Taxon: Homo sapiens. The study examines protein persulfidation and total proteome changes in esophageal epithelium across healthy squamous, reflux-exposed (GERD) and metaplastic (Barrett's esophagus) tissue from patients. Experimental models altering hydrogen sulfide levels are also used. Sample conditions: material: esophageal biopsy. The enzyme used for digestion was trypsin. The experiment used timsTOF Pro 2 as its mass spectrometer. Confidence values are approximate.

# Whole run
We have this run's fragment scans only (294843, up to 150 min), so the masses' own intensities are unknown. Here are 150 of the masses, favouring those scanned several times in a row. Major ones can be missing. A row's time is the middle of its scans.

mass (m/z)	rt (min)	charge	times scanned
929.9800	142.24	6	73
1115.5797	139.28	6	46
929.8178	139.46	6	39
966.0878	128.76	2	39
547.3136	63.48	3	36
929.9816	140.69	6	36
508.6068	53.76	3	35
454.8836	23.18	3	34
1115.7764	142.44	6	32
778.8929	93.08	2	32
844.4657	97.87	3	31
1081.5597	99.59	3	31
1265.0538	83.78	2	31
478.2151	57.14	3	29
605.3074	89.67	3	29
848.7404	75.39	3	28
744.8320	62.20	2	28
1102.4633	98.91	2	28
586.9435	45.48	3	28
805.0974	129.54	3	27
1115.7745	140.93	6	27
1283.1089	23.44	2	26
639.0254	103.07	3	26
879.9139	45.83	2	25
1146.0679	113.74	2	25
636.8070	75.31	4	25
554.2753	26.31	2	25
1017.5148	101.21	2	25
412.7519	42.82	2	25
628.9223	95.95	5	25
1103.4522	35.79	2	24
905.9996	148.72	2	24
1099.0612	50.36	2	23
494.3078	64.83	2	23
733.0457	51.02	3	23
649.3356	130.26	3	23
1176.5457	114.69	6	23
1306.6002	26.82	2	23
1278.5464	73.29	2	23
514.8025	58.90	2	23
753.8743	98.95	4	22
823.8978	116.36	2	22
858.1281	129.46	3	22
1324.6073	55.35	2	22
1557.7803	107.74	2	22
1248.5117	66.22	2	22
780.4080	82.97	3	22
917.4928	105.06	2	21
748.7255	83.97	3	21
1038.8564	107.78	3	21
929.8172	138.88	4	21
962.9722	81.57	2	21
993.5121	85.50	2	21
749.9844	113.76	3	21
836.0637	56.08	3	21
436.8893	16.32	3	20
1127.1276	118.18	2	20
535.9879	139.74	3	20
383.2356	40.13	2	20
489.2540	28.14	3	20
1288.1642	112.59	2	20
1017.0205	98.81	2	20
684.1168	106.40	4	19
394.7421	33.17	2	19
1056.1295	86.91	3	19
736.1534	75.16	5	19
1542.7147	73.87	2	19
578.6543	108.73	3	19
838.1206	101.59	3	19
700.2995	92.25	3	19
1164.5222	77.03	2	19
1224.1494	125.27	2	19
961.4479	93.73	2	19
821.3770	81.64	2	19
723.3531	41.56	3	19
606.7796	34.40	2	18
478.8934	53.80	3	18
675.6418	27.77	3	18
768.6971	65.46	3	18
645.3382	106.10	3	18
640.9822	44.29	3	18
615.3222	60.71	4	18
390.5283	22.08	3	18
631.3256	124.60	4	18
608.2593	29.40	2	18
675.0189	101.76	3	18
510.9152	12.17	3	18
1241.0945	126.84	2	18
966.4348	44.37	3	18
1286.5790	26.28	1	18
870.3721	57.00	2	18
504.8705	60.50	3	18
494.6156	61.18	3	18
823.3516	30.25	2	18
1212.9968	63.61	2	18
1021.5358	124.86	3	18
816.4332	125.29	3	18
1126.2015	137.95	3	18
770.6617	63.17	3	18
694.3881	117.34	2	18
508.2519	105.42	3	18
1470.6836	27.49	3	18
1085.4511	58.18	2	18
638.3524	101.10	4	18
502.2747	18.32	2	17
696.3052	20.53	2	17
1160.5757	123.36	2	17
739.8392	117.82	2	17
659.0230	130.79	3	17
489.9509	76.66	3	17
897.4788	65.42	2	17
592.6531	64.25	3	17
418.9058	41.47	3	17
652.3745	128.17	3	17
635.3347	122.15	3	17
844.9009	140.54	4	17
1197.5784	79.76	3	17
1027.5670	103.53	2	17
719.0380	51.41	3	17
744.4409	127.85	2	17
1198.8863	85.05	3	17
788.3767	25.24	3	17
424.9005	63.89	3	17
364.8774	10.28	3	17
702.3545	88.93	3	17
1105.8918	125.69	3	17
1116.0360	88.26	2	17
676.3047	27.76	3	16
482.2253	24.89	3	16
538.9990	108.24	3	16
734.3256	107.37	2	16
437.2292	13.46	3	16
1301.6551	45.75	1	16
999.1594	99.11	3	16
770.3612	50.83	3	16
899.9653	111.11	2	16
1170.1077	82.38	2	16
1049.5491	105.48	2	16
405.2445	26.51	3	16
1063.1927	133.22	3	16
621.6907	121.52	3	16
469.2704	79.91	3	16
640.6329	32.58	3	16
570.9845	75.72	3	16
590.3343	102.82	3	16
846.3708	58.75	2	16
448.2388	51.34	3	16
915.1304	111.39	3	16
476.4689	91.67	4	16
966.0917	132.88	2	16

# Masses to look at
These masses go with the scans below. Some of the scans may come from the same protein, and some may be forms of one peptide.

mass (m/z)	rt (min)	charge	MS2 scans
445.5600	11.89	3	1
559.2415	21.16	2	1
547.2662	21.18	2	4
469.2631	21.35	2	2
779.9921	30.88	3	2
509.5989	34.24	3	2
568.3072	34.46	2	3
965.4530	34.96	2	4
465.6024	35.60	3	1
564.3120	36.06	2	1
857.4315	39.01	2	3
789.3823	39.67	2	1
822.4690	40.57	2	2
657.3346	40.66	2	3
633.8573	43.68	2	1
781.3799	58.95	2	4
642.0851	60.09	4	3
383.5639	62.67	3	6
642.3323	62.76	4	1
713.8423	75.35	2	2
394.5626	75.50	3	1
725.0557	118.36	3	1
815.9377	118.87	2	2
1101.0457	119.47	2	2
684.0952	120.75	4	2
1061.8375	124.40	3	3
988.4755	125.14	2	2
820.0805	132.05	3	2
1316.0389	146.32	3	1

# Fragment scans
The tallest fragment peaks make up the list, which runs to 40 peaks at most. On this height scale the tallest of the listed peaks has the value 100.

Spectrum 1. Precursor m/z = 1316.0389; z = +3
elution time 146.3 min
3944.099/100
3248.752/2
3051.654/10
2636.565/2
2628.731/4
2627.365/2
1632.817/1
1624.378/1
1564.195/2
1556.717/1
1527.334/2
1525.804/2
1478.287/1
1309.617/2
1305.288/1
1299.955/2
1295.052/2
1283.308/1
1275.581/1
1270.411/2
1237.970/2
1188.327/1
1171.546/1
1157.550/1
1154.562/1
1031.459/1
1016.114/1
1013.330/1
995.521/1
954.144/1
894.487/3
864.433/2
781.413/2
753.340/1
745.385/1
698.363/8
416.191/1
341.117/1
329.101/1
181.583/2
Fragment ions:
698.363	b7+
864.433	y8+
894.487	b9+
1525.804	y29++
3944.099	precursor+
Peptide call: AVDVAELPVPPGFPPIQGLEATKPTQQSLVGVLETAM[Oxidation]K isolated at M+2
Reliability: speculative, 15%
Also possible: AVDVAELPVPP[Oxidation]GFPPIQGLEATKPTQQSLVGVLETAMK isolated at M+2, speculative, 15%; something else, fair, 70%
Protein: Coiled-coil and C2 domain-containing protein 1A (CC2D1A, Q6P1N0), if the peptide is right

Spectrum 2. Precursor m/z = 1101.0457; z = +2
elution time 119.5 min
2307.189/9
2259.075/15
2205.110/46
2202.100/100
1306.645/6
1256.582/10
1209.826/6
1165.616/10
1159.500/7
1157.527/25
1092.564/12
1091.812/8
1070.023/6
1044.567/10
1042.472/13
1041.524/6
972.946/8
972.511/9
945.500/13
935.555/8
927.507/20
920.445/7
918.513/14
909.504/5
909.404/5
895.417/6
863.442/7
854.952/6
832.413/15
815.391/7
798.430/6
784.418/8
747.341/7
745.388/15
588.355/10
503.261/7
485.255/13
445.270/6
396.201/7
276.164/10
Fragment ions:
276.164	y2+
485.255	b4-H2O+
503.261	b4+
745.388	b6+
815.391	b7-NH3+
832.413	b7+
895.417	y8+
927.507	b8-H2O+
945.500	b8+
1042.472	y9+
1044.567	b9+
1157.527	y10+
1256.582	y11+
1306.645	b11+
Peptide call: IFNQLESIVDFNM[Oxidation]SSALTR
Reliability: good, 90%
Protein: Zinc finger FYVE domain-containing protein 16 (ZFYVE16, Q7Z3T8)

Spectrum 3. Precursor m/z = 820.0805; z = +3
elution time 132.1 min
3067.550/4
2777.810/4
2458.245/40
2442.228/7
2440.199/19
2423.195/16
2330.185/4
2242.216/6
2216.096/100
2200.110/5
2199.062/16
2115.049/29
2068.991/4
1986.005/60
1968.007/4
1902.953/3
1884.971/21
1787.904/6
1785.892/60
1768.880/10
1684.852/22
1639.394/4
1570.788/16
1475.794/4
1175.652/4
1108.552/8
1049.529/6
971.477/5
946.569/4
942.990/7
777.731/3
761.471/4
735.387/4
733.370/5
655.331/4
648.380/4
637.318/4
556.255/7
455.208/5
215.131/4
Fragment ions:
455.208	b4-H2O+
556.255	b5-H2O+
655.331	b6-H2O+
733.370	y7+
735.387	y14++
942.990	y18++
971.477	y9+
1108.552	y21++
1570.788	y15+
1684.852	y16+
1768.880	y17-NH3+
1785.892	y17+
1884.971	y18+
1968.007	y19-H2O+
1986.005	y19+
2115.049	y20+
2199.062	y21-NH3+
2216.096	y21+
Peptide call: EITETVTNTVTNAITHAAESLDK
Reliability: good, 90%
Protein: Protein FAM25A (FAM25A, B3EWG3)

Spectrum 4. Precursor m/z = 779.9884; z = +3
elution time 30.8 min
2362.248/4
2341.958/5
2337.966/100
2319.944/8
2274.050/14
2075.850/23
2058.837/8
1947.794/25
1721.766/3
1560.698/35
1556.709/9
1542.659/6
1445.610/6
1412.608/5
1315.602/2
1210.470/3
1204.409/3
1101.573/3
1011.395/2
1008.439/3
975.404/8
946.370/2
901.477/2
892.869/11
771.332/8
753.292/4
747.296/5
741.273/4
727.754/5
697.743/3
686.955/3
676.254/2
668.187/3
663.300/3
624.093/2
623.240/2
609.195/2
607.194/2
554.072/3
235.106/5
Fragment ions:
235.106	a2+
771.332	y12++
892.869	y14++
1008.439	y8+
1412.608	y11+
1947.794	y15+
2058.837	y16-NH3+
2075.850	y16+
Peptide call: DFQYNEEEM[Oxidation]KADKEEM[Oxidation]NR
Reliability: good, 90%
Protein: V-type proton ATPase subunit C 1 (ATP6V1C1, P21283)

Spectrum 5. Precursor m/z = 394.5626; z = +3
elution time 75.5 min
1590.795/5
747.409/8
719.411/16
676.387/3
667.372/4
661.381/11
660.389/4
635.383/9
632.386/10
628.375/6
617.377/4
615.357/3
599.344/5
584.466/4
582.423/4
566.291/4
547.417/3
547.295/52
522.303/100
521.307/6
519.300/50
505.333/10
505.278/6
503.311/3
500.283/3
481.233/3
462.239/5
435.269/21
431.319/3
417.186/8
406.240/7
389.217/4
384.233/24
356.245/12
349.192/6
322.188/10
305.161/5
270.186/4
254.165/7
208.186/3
Fragment ions:
305.161	y2-NH3+
322.188	y2+
384.233	b3+
435.269	y3+
505.278	y4-NH3+
519.300	a4+
522.303	y4+
547.295	b4+
617.377	y5-H2O+
635.383	y5+
719.411	a6+
747.409	b6+
Peptide call: IRNYLSIFR
Reliability: firm, 99%
Protein: Calpain-1 catalytic subunit (CAPN1, P07384)

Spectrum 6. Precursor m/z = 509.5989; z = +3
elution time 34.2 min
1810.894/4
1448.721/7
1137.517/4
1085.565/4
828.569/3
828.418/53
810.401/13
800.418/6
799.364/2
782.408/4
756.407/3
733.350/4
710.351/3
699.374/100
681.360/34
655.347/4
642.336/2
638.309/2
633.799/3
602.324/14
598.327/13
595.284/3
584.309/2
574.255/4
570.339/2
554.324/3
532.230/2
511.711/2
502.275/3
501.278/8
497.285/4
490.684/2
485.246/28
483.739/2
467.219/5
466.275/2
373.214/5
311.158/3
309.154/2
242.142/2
Fragment ions:
373.214	y3+
485.246	b5+
501.278	y4+
584.309	y5-H2O+
598.327	b6+
602.324	y5+
681.360	b7-H2O+
699.374	b7+
800.418	a8+
810.401	b8-H2O+
828.418	b8+
Peptide call: GRGVDLTEPTQPTR
Reliability: firm, 99%
Protein: Ras-related protein Rab-5A (RAB5A, P20339)

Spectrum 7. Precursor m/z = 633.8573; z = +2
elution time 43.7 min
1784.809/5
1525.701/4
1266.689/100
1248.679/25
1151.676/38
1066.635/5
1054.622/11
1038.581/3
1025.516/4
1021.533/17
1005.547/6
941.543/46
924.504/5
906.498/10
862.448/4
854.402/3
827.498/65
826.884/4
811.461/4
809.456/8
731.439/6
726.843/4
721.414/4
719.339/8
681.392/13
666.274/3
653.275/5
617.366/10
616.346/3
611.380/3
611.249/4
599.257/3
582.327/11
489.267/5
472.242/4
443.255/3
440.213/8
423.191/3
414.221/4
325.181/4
Fragment ions:
423.191	b4-NH3+
440.213	b4+
472.242	y4-NH3+
489.267	y4+
582.327	int. PIKQD
617.366	y5+
681.392	int. PIKQDV
827.498	y7+
906.498	b8+
924.504	y8-NH3+
941.543	y8+
1021.533	b9+
1054.622	y9+
1151.676	y10+
Peptide call: DPLNPIKQDVK
Reliability: firm, 99%
Protein: Inorganic pyrophosphatase (PPA1, Q15181)

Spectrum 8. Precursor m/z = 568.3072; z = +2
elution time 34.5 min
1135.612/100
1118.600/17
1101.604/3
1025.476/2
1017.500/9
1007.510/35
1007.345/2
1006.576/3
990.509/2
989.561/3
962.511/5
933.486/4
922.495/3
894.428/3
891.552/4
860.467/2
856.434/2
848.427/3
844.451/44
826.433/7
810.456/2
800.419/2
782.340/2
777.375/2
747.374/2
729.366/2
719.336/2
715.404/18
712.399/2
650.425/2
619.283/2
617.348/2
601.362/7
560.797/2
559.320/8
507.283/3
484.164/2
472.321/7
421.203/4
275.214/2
Fragment ions:
421.203	b3+
715.404	y6+
777.375	b6+
826.433	y7-H2O+
844.451	y7+
848.427	b7+
1007.510	y8+
1135.612	precursor+
Peptide call: KYEQEVALR
Reliability: firm, 99%

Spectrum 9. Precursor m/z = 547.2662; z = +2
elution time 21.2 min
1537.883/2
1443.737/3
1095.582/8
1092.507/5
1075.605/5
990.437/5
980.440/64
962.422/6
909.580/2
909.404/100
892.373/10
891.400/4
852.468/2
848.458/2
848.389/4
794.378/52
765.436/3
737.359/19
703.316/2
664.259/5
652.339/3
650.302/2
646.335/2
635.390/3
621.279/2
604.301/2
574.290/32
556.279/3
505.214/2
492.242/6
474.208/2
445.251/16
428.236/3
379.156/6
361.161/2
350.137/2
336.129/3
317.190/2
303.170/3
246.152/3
Fragment ions:
246.152	y2+
317.190	y3+
445.251	y4+
556.279	y5-H2O+
574.290	y5+
737.359	y6+
794.378	y7+
848.389	b8+
891.400	y8-H2O+
892.373	y8-NH3+
909.404	y8+
962.422	y9-H2O+
980.440	y9+
Peptide call: IADGYEQAAR
Reliability: firm, 99%
Protein: T-complex protein 1 subunit epsilon (CCT5, P48643)

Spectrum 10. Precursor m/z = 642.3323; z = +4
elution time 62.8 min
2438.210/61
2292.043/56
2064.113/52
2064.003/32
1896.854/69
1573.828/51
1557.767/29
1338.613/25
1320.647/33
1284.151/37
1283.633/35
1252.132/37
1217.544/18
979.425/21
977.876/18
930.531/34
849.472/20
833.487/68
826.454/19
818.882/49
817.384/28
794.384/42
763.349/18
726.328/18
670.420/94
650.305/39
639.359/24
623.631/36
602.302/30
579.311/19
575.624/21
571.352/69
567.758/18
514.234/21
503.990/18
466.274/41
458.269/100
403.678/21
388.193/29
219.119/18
Fragment ions:
458.269	y4+
571.352	y5+
602.302	b11-H2O++
670.420	y6+
726.328	b13++
818.882	b15++
833.487	y7+
930.531	y8+
1896.854	b17+
2064.003	y19+
2438.210	y22+
Peptide call: KM[Oxidation]NLGVGAYRDDN[Deamidated]GKPYVLPSVR
Reliability: fair, 70%
Also possible: KM[Oxidation]N[Deamidated]LGVGAYRDDNGKPYVLPSVR, speculative, 15%; something else, speculative, 15%
Protein: Aspartate aminotransferase, mitochondrial (GOT2, P00505)

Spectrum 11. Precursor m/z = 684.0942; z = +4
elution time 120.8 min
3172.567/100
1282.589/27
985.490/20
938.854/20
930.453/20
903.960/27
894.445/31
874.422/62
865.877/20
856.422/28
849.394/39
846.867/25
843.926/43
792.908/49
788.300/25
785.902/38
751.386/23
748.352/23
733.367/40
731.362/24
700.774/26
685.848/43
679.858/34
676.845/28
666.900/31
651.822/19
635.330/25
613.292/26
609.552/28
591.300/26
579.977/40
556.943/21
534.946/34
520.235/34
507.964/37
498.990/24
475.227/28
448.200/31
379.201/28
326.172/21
Fragment ions:
591.300	y5+
635.330	y12++
676.845	y13-H2O++
685.848	y13++
733.367	y7+
748.352	b6+
785.902	y15++
849.394	b7+
930.453	b8-H2O+
Peptide call: M[Oxidation]KEITETVTNTVTNAITHAAESLDK
Reliability: good, 90%
Protein: Protein FAM25A (FAM25A, B3EWG3)

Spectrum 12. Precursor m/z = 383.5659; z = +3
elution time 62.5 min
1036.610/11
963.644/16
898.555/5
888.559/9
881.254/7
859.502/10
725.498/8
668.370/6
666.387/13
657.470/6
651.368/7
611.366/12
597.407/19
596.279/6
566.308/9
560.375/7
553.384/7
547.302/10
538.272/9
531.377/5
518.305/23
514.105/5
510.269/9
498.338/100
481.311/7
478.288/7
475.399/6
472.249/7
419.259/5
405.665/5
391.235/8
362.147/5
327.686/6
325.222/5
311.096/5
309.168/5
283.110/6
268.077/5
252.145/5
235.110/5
Fragment ions:
325.222	int. KVP
391.235	int. YKV
481.311	y4-NH3+
498.338	y4+
518.305	y8++
597.407	y5+
725.498	y6+
888.559	y7+
Peptide call: IM[Oxidation]YKVPLIR
Reliability: firm, 99%
Protein: Pepsin A-3 (PGA3, P0DJD8) (or a close relative)

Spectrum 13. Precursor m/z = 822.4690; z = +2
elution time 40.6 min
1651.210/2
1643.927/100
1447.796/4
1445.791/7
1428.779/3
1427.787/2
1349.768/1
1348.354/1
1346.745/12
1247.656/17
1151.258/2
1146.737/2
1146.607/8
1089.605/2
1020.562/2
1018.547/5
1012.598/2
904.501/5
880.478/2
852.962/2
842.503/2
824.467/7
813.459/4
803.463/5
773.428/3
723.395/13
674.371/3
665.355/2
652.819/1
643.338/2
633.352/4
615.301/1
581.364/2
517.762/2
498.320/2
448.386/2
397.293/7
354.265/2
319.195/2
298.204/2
Fragment ions:
319.195	y3+
498.320	b5+
633.352	y6+
665.355	y14-NH3++
723.395	y15++
803.463	y8+
813.459	precursor-H2O++
824.467	b9-NH3+
880.478	b10-H2O+
904.501	y9+
1018.547	y10+
1089.605	y11+
1146.607	y12+
1247.656	y13+
1346.745	y14+
1427.787	y15-H2O+
1428.779	y15-NH3+
1445.791	y15+
1643.927	precursor+
Peptide call: VVVVTGANTGIGKETAK
Reliability: firm, 99%
Protein: Retinol dehydrogenase 11 (RDH11, Q8TC12)

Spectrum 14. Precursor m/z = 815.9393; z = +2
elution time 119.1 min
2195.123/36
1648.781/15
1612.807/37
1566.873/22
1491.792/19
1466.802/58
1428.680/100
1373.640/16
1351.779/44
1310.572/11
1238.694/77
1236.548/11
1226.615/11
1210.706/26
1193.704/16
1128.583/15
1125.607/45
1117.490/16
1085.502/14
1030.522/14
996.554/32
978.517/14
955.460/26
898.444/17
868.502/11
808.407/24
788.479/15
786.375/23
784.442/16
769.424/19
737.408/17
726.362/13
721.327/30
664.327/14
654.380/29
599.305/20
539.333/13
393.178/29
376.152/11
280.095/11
Fragment ions:
280.095	y2+
376.152	y3-NH3+
393.178	y3+
1125.607	b10+
1210.706	a11+
1238.694	b11+
1351.779	b12+
Peptide call: FLDIPESPLLILNM[Oxidation]
Reliability: tentative, 45%
Also possible: something else, tentative, 55%
Protein: UDP-glucose:glycoprotein glucosyltransferase 2 (UGGT2, Q9NYU1), if the peptide is right

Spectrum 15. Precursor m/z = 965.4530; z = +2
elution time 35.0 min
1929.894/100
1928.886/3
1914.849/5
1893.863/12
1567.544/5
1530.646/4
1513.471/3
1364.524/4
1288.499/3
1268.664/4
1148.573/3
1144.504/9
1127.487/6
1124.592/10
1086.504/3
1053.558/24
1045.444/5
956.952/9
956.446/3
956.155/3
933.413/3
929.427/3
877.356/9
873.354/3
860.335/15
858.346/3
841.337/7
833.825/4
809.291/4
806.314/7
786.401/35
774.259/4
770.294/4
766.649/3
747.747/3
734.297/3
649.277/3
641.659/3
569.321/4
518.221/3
Fragment ions:
786.401	y8+
806.314	b9+
877.356	b10+
956.446	precursor-H2O++
956.952	precursor-NH3++
1045.444	b12+
1053.558	y11+
1124.592	y12+
1144.504	b13+
1268.664	y14+
1929.894	precursor+
Peptide call: AETSEGSGSAPAVPEASASPK
Reliability: good, 90%
Protein: Methyl-CpG-binding protein 2 (MECP2, P51608)

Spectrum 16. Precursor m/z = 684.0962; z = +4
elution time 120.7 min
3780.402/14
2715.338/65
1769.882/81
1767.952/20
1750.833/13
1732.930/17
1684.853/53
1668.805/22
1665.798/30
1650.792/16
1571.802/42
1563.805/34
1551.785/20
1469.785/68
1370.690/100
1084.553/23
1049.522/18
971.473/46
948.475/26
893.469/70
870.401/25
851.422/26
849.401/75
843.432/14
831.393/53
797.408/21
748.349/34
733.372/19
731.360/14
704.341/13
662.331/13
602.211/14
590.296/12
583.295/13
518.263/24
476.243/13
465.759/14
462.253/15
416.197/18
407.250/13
The same precursor as scan 11 and at about the same time. Recurring here: scan 11's b6+, b7+ and y7+.
Fragment ions:
416.197	b7-H2O++
462.253	y4+
518.263	b4+
662.331	y6+
733.372	y7+
748.349	b6+
831.393	b7-H2O+
849.401	b7+
893.469	y17++
948.475	b8+
971.473	y9+
1049.522	b9+
1084.553	y10+
1370.690	y13+
1469.785	y14+
1684.853	y16+
Peptide call: M[Oxidation]KEITETVTNTVTNAITHAAESLDK
Reliability: firm, 99%
Protein: Protein FAM25A (FAM25A, B3EWG3)

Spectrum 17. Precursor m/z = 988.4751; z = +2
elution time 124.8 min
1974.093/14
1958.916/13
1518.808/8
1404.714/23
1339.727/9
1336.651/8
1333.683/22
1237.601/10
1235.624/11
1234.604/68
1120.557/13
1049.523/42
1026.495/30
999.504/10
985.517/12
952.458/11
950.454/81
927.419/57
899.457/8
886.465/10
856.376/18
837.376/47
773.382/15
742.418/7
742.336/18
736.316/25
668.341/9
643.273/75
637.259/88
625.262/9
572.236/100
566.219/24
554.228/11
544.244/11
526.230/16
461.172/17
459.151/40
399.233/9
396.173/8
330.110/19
Fragment ions:
330.110	b3+
459.151	b4+
544.244	a5+
554.228	b5-H2O+
566.219	y4+
572.236	b5+
625.262	b6-H2O+
637.259	y5+
643.273	b6+
736.316	y6+
742.336	b7+
837.376	y7+
856.376	b8+
927.419	b9+
950.454	y8+
1026.495	b10+
1049.523	y9+
1120.557	y10+
1234.604	y11+
1333.683	y12+
1404.714	y13+
Peptide call: [Gln->pyro-Glu]-QM[Oxidation]AEIAVNAVLTVADM[Oxidation]ER
Reliability: firm, 99%
Protein: T-complex protein 1 subunit epsilon (CCT5, P48643)

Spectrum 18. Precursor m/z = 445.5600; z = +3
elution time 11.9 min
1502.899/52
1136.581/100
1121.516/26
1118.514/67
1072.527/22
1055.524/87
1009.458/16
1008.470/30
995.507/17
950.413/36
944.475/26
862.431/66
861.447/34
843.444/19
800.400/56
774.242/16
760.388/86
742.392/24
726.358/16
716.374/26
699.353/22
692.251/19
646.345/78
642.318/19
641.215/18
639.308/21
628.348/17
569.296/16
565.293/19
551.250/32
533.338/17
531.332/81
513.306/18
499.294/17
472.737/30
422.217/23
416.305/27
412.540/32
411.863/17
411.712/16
Fragment ions:
412.540	y10+++
416.305	y3+
422.217	y7-H2O++
513.306	y4-H2O+
531.332	y4+
628.348	y5-H2O+
646.345	y5+
742.392	y6-H2O+
760.388	y6+
843.444	y7-H2O+
861.447	y7+
944.475	y8-CH4SO+
1008.470	y8+
1118.514	y9-H2O+
Peptide call: VVQM[Oxidation]TNDDIKR
Reliability: firm, 99%
Protein: Ephrin type-A receptor 2 (EPHA2, P29317)

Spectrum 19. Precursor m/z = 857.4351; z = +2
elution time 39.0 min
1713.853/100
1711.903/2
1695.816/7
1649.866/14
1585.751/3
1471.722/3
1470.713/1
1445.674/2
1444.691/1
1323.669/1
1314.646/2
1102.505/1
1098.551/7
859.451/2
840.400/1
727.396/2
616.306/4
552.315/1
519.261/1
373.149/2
Fragment ions:
519.261	y4+
552.315	y5-CH4SO+
616.306	y5+
727.396	b7+
840.400	y7+
1098.551	b10+
1102.505	y9+
1323.669	b12+
1444.691	y12+
1470.713	b13+
1713.853	precursor+
Peptide call: GVIVDKDFSHPQM[Oxidation]PK
Reliability: good, 90%
Protein: T-complex protein 1 subunit epsilon (CCT5, P48643)

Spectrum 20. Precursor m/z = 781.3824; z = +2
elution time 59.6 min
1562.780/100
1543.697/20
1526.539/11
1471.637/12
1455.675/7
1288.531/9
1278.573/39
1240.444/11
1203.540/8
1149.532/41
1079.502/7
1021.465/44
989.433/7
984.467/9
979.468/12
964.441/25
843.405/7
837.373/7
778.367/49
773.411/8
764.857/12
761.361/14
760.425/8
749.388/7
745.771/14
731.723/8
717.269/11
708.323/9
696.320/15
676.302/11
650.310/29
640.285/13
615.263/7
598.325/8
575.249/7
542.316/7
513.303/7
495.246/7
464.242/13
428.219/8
Fragment ions:
464.242	y4+
598.325	b6+
650.310	y6+
696.320	y12++
778.367	y7+
964.441	y8+
1021.465	y9+
1149.532	y10+
1278.573	y11+
Peptide call: GILEQGWQADSTTR
Reliability: firm, 99%
Protein: COP9 signalosome complex subunit 8 (COPS8, Q99627)

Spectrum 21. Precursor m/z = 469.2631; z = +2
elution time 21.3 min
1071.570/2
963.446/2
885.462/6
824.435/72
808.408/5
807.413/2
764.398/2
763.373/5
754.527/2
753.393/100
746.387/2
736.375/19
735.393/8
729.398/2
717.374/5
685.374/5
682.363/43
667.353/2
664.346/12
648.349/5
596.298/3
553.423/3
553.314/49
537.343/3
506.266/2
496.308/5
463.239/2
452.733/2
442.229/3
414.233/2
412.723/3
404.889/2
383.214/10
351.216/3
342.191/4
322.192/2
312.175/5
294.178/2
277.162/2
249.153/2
Fragment ions:
277.162	y5++
312.175	y2+
383.214	y3+
412.723	y8++
414.233	a5+
442.229	b5+
496.308	y4+
553.314	y5+
664.346	y6-H2O+
682.363	y6+
735.393	y7-H2O+
736.375	y7-NH3+
753.393	y7+
807.413	y8-NH3+
824.435	y8+
Peptide call: LAAEGLAHR
Reliability: firm, 99%
Protein: Protein FAM25A (FAM25A, B3EWG3)

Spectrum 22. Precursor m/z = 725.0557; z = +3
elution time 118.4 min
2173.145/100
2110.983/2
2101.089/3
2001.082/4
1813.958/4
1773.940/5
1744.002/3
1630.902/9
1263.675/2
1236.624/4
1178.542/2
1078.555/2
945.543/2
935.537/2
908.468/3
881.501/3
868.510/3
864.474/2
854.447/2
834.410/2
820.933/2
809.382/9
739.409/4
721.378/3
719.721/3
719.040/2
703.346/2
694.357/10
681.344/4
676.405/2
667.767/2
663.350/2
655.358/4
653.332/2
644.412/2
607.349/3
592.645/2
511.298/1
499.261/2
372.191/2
Fragment ions:
511.298	y5+
739.409	y7+
1630.902	y15+
1744.002	y16+
2001.082	y19+
Peptide call: ATEGAIHAVEEVVKEVVGHAK
Reliability: good, 90%
Protein: Protein FAM25A (FAM25A, B3EWG3)

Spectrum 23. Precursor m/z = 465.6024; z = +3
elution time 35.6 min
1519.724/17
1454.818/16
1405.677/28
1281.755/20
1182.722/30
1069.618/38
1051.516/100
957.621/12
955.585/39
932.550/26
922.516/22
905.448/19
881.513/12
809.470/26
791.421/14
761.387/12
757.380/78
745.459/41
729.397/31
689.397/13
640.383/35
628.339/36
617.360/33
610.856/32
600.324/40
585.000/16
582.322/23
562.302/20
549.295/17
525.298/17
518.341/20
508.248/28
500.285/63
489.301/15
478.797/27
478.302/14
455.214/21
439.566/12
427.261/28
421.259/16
Against scan 7, the neutral mass is about 128.09 Da heavier. Shifted by that mass: scan 7's y4+ to 617.360 (y5+ here), y5+ to 745.459 (y6+ here), y7+ to 955.585 (y8+ here), y8+ to 1069.618 (y9+ here), y9+ to 1182.722 (y10+ here).
Fragment ions:
421.259	y7-NH3++
427.261	y11+++
478.302	y8++
489.301	y4+
582.322	int. PIKQD
600.324	y5-NH3+
617.360	y5+
640.383	y11++
745.459	y6+
955.585	y8+
1069.618	y9+
1182.722	y10+
Peptide call: DPLNPIKQDVKK
Reliability: firm, 99%
Protein: Inorganic pyrophosphatase (PPA1, Q15181)

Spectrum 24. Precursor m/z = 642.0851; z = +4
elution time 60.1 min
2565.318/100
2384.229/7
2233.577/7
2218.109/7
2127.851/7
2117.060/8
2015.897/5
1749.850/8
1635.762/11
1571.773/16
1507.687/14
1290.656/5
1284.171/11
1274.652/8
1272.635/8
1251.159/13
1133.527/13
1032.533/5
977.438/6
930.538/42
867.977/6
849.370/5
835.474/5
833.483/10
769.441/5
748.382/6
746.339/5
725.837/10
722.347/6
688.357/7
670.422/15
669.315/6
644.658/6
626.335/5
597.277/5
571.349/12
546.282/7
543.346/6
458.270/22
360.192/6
Fragment ions:
360.192	int. PYV
458.270	y4+
571.349	y5+
670.422	y6+
688.357	y19+++
725.837	b13++
833.483	y7+
930.538	y8+
1272.635	b12-CH4SO+
1507.687	b14+
2565.318	precursor+
Peptide call: KM[Oxidation]NLGVGAYRDDNGKPYVLPSVR
Reliability: good, 90%
Protein: Aspartate aminotransferase, mitochondrial (GOT2, P00505)

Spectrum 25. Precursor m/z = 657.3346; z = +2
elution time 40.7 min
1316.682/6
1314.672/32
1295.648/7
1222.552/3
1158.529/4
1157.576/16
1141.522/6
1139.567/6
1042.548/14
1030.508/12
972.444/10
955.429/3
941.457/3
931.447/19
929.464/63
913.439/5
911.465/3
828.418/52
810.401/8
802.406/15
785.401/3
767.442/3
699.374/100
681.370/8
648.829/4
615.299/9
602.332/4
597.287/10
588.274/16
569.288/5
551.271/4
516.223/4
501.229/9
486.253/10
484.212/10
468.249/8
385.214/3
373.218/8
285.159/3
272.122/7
Against scan 6, the neutral mass is about 213.12 Da lighter. Shared peaks include that scan's y3+ and y5+. Shifted by that mass: that scan's b5+ to 272.122 (b3+ here), b6+ to 385.214 (b4+ here), b7+ to 486.253 (b5+ here), b8+ to 615.299 (b6+ here).
Fragment ions:
272.122	b3+
373.218	y3+
385.214	b4+
468.249	b5-H2O+
486.253	b5+
597.287	b6-H2O+
602.332	y5+
615.299	b6+
648.829	precursor-NH3++
681.370	y6-H2O+
699.374	y6+
810.401	y7-H2O+
828.418	y7+
911.465	y8-H2O+
929.464	y8+
941.457	b9+
1042.548	y9+
1139.567	b11+
1157.576	y10+
Peptide call: GVDLTEPTQPTR
Reliability: firm, 99%
Protein: Ras-related protein Rab-5A (RAB5A, P20339)
Further peaks fit a co-eluting peptide: GVQVETISPGDGR, charge 2, m/z 657.84; its peaks: y6+ 588.274, y8+ 802.406, y9+ 931.447, y10+ 1030.508

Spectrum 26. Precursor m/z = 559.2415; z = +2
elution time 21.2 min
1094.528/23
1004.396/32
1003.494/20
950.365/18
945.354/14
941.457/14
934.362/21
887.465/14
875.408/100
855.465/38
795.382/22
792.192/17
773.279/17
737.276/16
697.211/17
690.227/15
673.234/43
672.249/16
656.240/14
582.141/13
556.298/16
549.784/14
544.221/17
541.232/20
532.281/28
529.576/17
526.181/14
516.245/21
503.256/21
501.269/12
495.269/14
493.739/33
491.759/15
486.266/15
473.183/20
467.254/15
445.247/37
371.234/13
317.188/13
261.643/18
Fragment ions: no assignments
Peptide call: unknown

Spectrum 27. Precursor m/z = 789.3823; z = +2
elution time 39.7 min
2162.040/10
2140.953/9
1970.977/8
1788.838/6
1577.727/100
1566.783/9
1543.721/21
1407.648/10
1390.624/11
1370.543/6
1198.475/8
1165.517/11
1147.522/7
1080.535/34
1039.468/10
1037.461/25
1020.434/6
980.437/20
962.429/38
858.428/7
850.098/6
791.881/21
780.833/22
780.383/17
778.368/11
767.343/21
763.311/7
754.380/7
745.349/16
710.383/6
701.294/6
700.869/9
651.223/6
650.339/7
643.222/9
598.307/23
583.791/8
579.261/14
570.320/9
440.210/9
Fragment ions:
778.368	y7+
780.383	precursor-H2O++
962.429	y8-H2O+
980.437	y8+
1020.434	y9-NH3+
1037.461	y9+
1147.522	y10-H2O+
1165.517	y10+
1390.624	y12-NH3+
1407.648	y12+
Peptide call: GILEQGW[Oxidation]QADSTTR
Reliability: tentative, 40%
Also possible: something else, tentative, 60%
Protein: COP9 signalosome complex subunit 8 (COPS8, Q99627), if the peptide is right

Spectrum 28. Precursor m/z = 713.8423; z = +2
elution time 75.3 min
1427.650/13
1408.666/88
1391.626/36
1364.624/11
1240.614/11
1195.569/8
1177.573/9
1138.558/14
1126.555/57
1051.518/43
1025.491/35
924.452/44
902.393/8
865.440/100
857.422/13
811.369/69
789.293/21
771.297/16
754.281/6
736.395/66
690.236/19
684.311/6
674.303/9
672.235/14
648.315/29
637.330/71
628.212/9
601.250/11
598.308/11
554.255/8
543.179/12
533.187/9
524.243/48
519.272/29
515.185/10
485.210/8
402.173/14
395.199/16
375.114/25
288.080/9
Fragment ions:
402.173	b3+
485.210	b4-H2O+
519.272	y4+
598.308	b5-H2O+
648.315	y5+
811.369	y6+
924.452	y7+
1025.491	y8+
1126.555	y9+
1240.614	y10+
Peptide call: WNTTLYEGTWR
Reliability: firm, 99%
Protein: Calpain-1 catalytic subunit (CAPN1, P07384)
Further peaks fit a co-eluting peptide: DDGSWEVIEGYR, charge 2, m/z 713.32; its peaks: b3+ 288.080, b4+ 375.114, y4+ 524.243, y5+ 637.330, b6+ 690.236, y6+ 736.395, y7+ 865.440, b8+ 902.393, y8+ 1051.518, y9+ 1138.558, y10+ 1195.569

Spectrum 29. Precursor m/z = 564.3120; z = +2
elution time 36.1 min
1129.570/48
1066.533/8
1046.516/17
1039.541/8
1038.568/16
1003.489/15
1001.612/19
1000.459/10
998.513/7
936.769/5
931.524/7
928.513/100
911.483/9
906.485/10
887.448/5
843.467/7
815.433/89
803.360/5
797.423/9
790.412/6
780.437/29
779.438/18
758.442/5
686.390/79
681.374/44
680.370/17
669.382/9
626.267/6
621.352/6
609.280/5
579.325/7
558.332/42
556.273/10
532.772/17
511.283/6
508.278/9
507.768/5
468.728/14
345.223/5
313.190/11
Fragment ions:
345.223	y3+
558.332	y6+
686.390	y7+
797.423	y8-H2O+
815.433	y8+
911.483	y9-NH3+
928.513	y9+
1038.568	y10-H2O+
1039.541	y10-NH3+
Peptide call: AQLEQGGVGIR
Reliability: firm, 99%
Protein: Coiled-coil and C2 domain-containing protein 1A (CC2D1A, Q6P1N0)

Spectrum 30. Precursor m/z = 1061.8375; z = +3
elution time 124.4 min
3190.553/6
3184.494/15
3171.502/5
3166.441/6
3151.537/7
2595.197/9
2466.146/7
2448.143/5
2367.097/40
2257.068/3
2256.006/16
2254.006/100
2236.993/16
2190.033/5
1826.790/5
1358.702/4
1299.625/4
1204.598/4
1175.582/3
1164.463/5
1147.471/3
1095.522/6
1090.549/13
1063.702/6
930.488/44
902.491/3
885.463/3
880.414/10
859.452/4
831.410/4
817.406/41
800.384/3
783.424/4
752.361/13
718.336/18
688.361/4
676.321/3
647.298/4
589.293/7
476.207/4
Fragment ions:
476.207	b5+
589.293	b6+
688.361	y6-CH4SO+
718.336	b7+
752.361	y6+
817.406	b8+
880.414	y7+
902.491	a9+
930.488	b9+
1090.549	y9+
1204.598	y10+
2236.993	y20-NH3+
2254.006	y20+
2367.097	y21+
2448.143	y22-H2O+
2466.146	y22+
2595.197	y23+
Peptide call: AFADALEVIPMALSENSGM[Dioxidation]NPIQTM[Oxidation]TEVR
Reliability: tentative, 40%
Also possible: something else, tentative, 60%
Protein: T-complex protein 1 subunit epsilon (CCT5, P48643), if the peptide is right

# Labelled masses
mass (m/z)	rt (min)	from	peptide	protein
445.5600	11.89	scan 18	VVQM[Oxidation]TNDDIKR	EPHA2
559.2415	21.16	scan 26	not assigned	-
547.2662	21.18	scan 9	IADGYEQAAR	CCT5
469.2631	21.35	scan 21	LAAEGLAHR	FAM25A
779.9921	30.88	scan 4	DFQYNEEEM[Oxidation]KADKEEM[Oxidation]NR	ATP6V1C1
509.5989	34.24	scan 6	GRGVDLTEPTQPTR	RAB5A
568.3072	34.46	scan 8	KYEQEVALR	-
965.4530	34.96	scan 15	AETSEGSGSAPAVPEASASPK	MECP2
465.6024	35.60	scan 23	DPLNPIKQDVKK	PPA1
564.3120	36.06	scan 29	AQLEQGGVGIR	CC2D1A
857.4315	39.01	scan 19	GVIVDKDFSHPQM[Oxidation]PK	CCT5
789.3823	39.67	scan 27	GILEQGW[Oxidation]QADSTTR (only a guess)	COPS8, if the peptide is right
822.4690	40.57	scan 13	VVVVTGANTGIGKETAK	RDH11
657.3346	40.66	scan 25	GVDLTEPTQPTR	RAB5A
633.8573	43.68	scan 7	DPLNPIKQDVK	PPA1
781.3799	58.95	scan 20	GILEQGWQADSTTR	COPS8
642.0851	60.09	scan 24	KM[Oxidation]NLGVGAYRDDNGKPYVLPSVR	GOT2
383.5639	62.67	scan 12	IM[Oxidation]YKVPLIR	PGA3 (or a close relative)
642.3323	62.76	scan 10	KM[Oxidation]NLGVGAYRDDN[Deamidated]GKPYVLPSVR (site uncertain)	GOT2
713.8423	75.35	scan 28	WNTTLYEGTWR	CAPN1
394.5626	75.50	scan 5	IRNYLSIFR	CAPN1
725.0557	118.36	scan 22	ATEGAIHAVEEVVKEVVGHAK	FAM25A
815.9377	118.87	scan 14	FLDIPESPLLILNM[Oxidation] (only a guess)	UGGT2, if the peptide is right
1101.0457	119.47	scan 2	IFNQLESIVDFNM[Oxidation]SSALTR	ZFYVE16
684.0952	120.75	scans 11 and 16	M[Oxidation]KEITETVTNTVTNAITHAAESLDK	FAM25A
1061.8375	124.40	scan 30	AFADALEVIPMALSENSGM[Dioxidation]NPIQTM[Oxidation]TEVR (only a guess)	CCT5, if the peptide is right
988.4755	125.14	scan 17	[Gln->pyro-Glu]-QM[Oxidation]AEIAVNAVLTVADM[Oxidation]ER	CCT5
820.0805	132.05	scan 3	EITETVTNTVTNAITHAAESLDK	FAM25A
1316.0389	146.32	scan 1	AVDVAELPVPPGFPPIQGLEATKPTQQSLVGVLETAM[Oxidation]K isolated at M+2 (only a guess)	CC2D1A, if the peptide is right

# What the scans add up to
- Scans 3, 11, 16, 21 and 22: 4 peptides of Protein FAM25A (FAM25A, B3EWG3). These scans cover residues 8-16, 20-40 and 62-86 of its 89 residues.
- Scans 5 and 28: 2 peptides of Calpain-1 catalytic subunit (CAPN1, P07384). These scans cover residues 366-376 and 617-625 of its 714 residues.
- Scans 6 and 25: 2 peptides of Ras-related protein Rab-5A (RAB5A, P20339). These scans cover residues 196-209 of its 215 residues.
- Scans 7 and 23: 2 peptides of Inorganic pyrophosphatase (PPA1, Q15181). These scans cover residues 64-75 of its 289 residues.
- Scans 9, 17 and 19: 3 peptides of T-complex protein 1 subunit epsilon (CCT5, P48643). These scans cover residues 133-142, 184-201 and 227-241 of its 541 residues. Scan 30 may belong here too.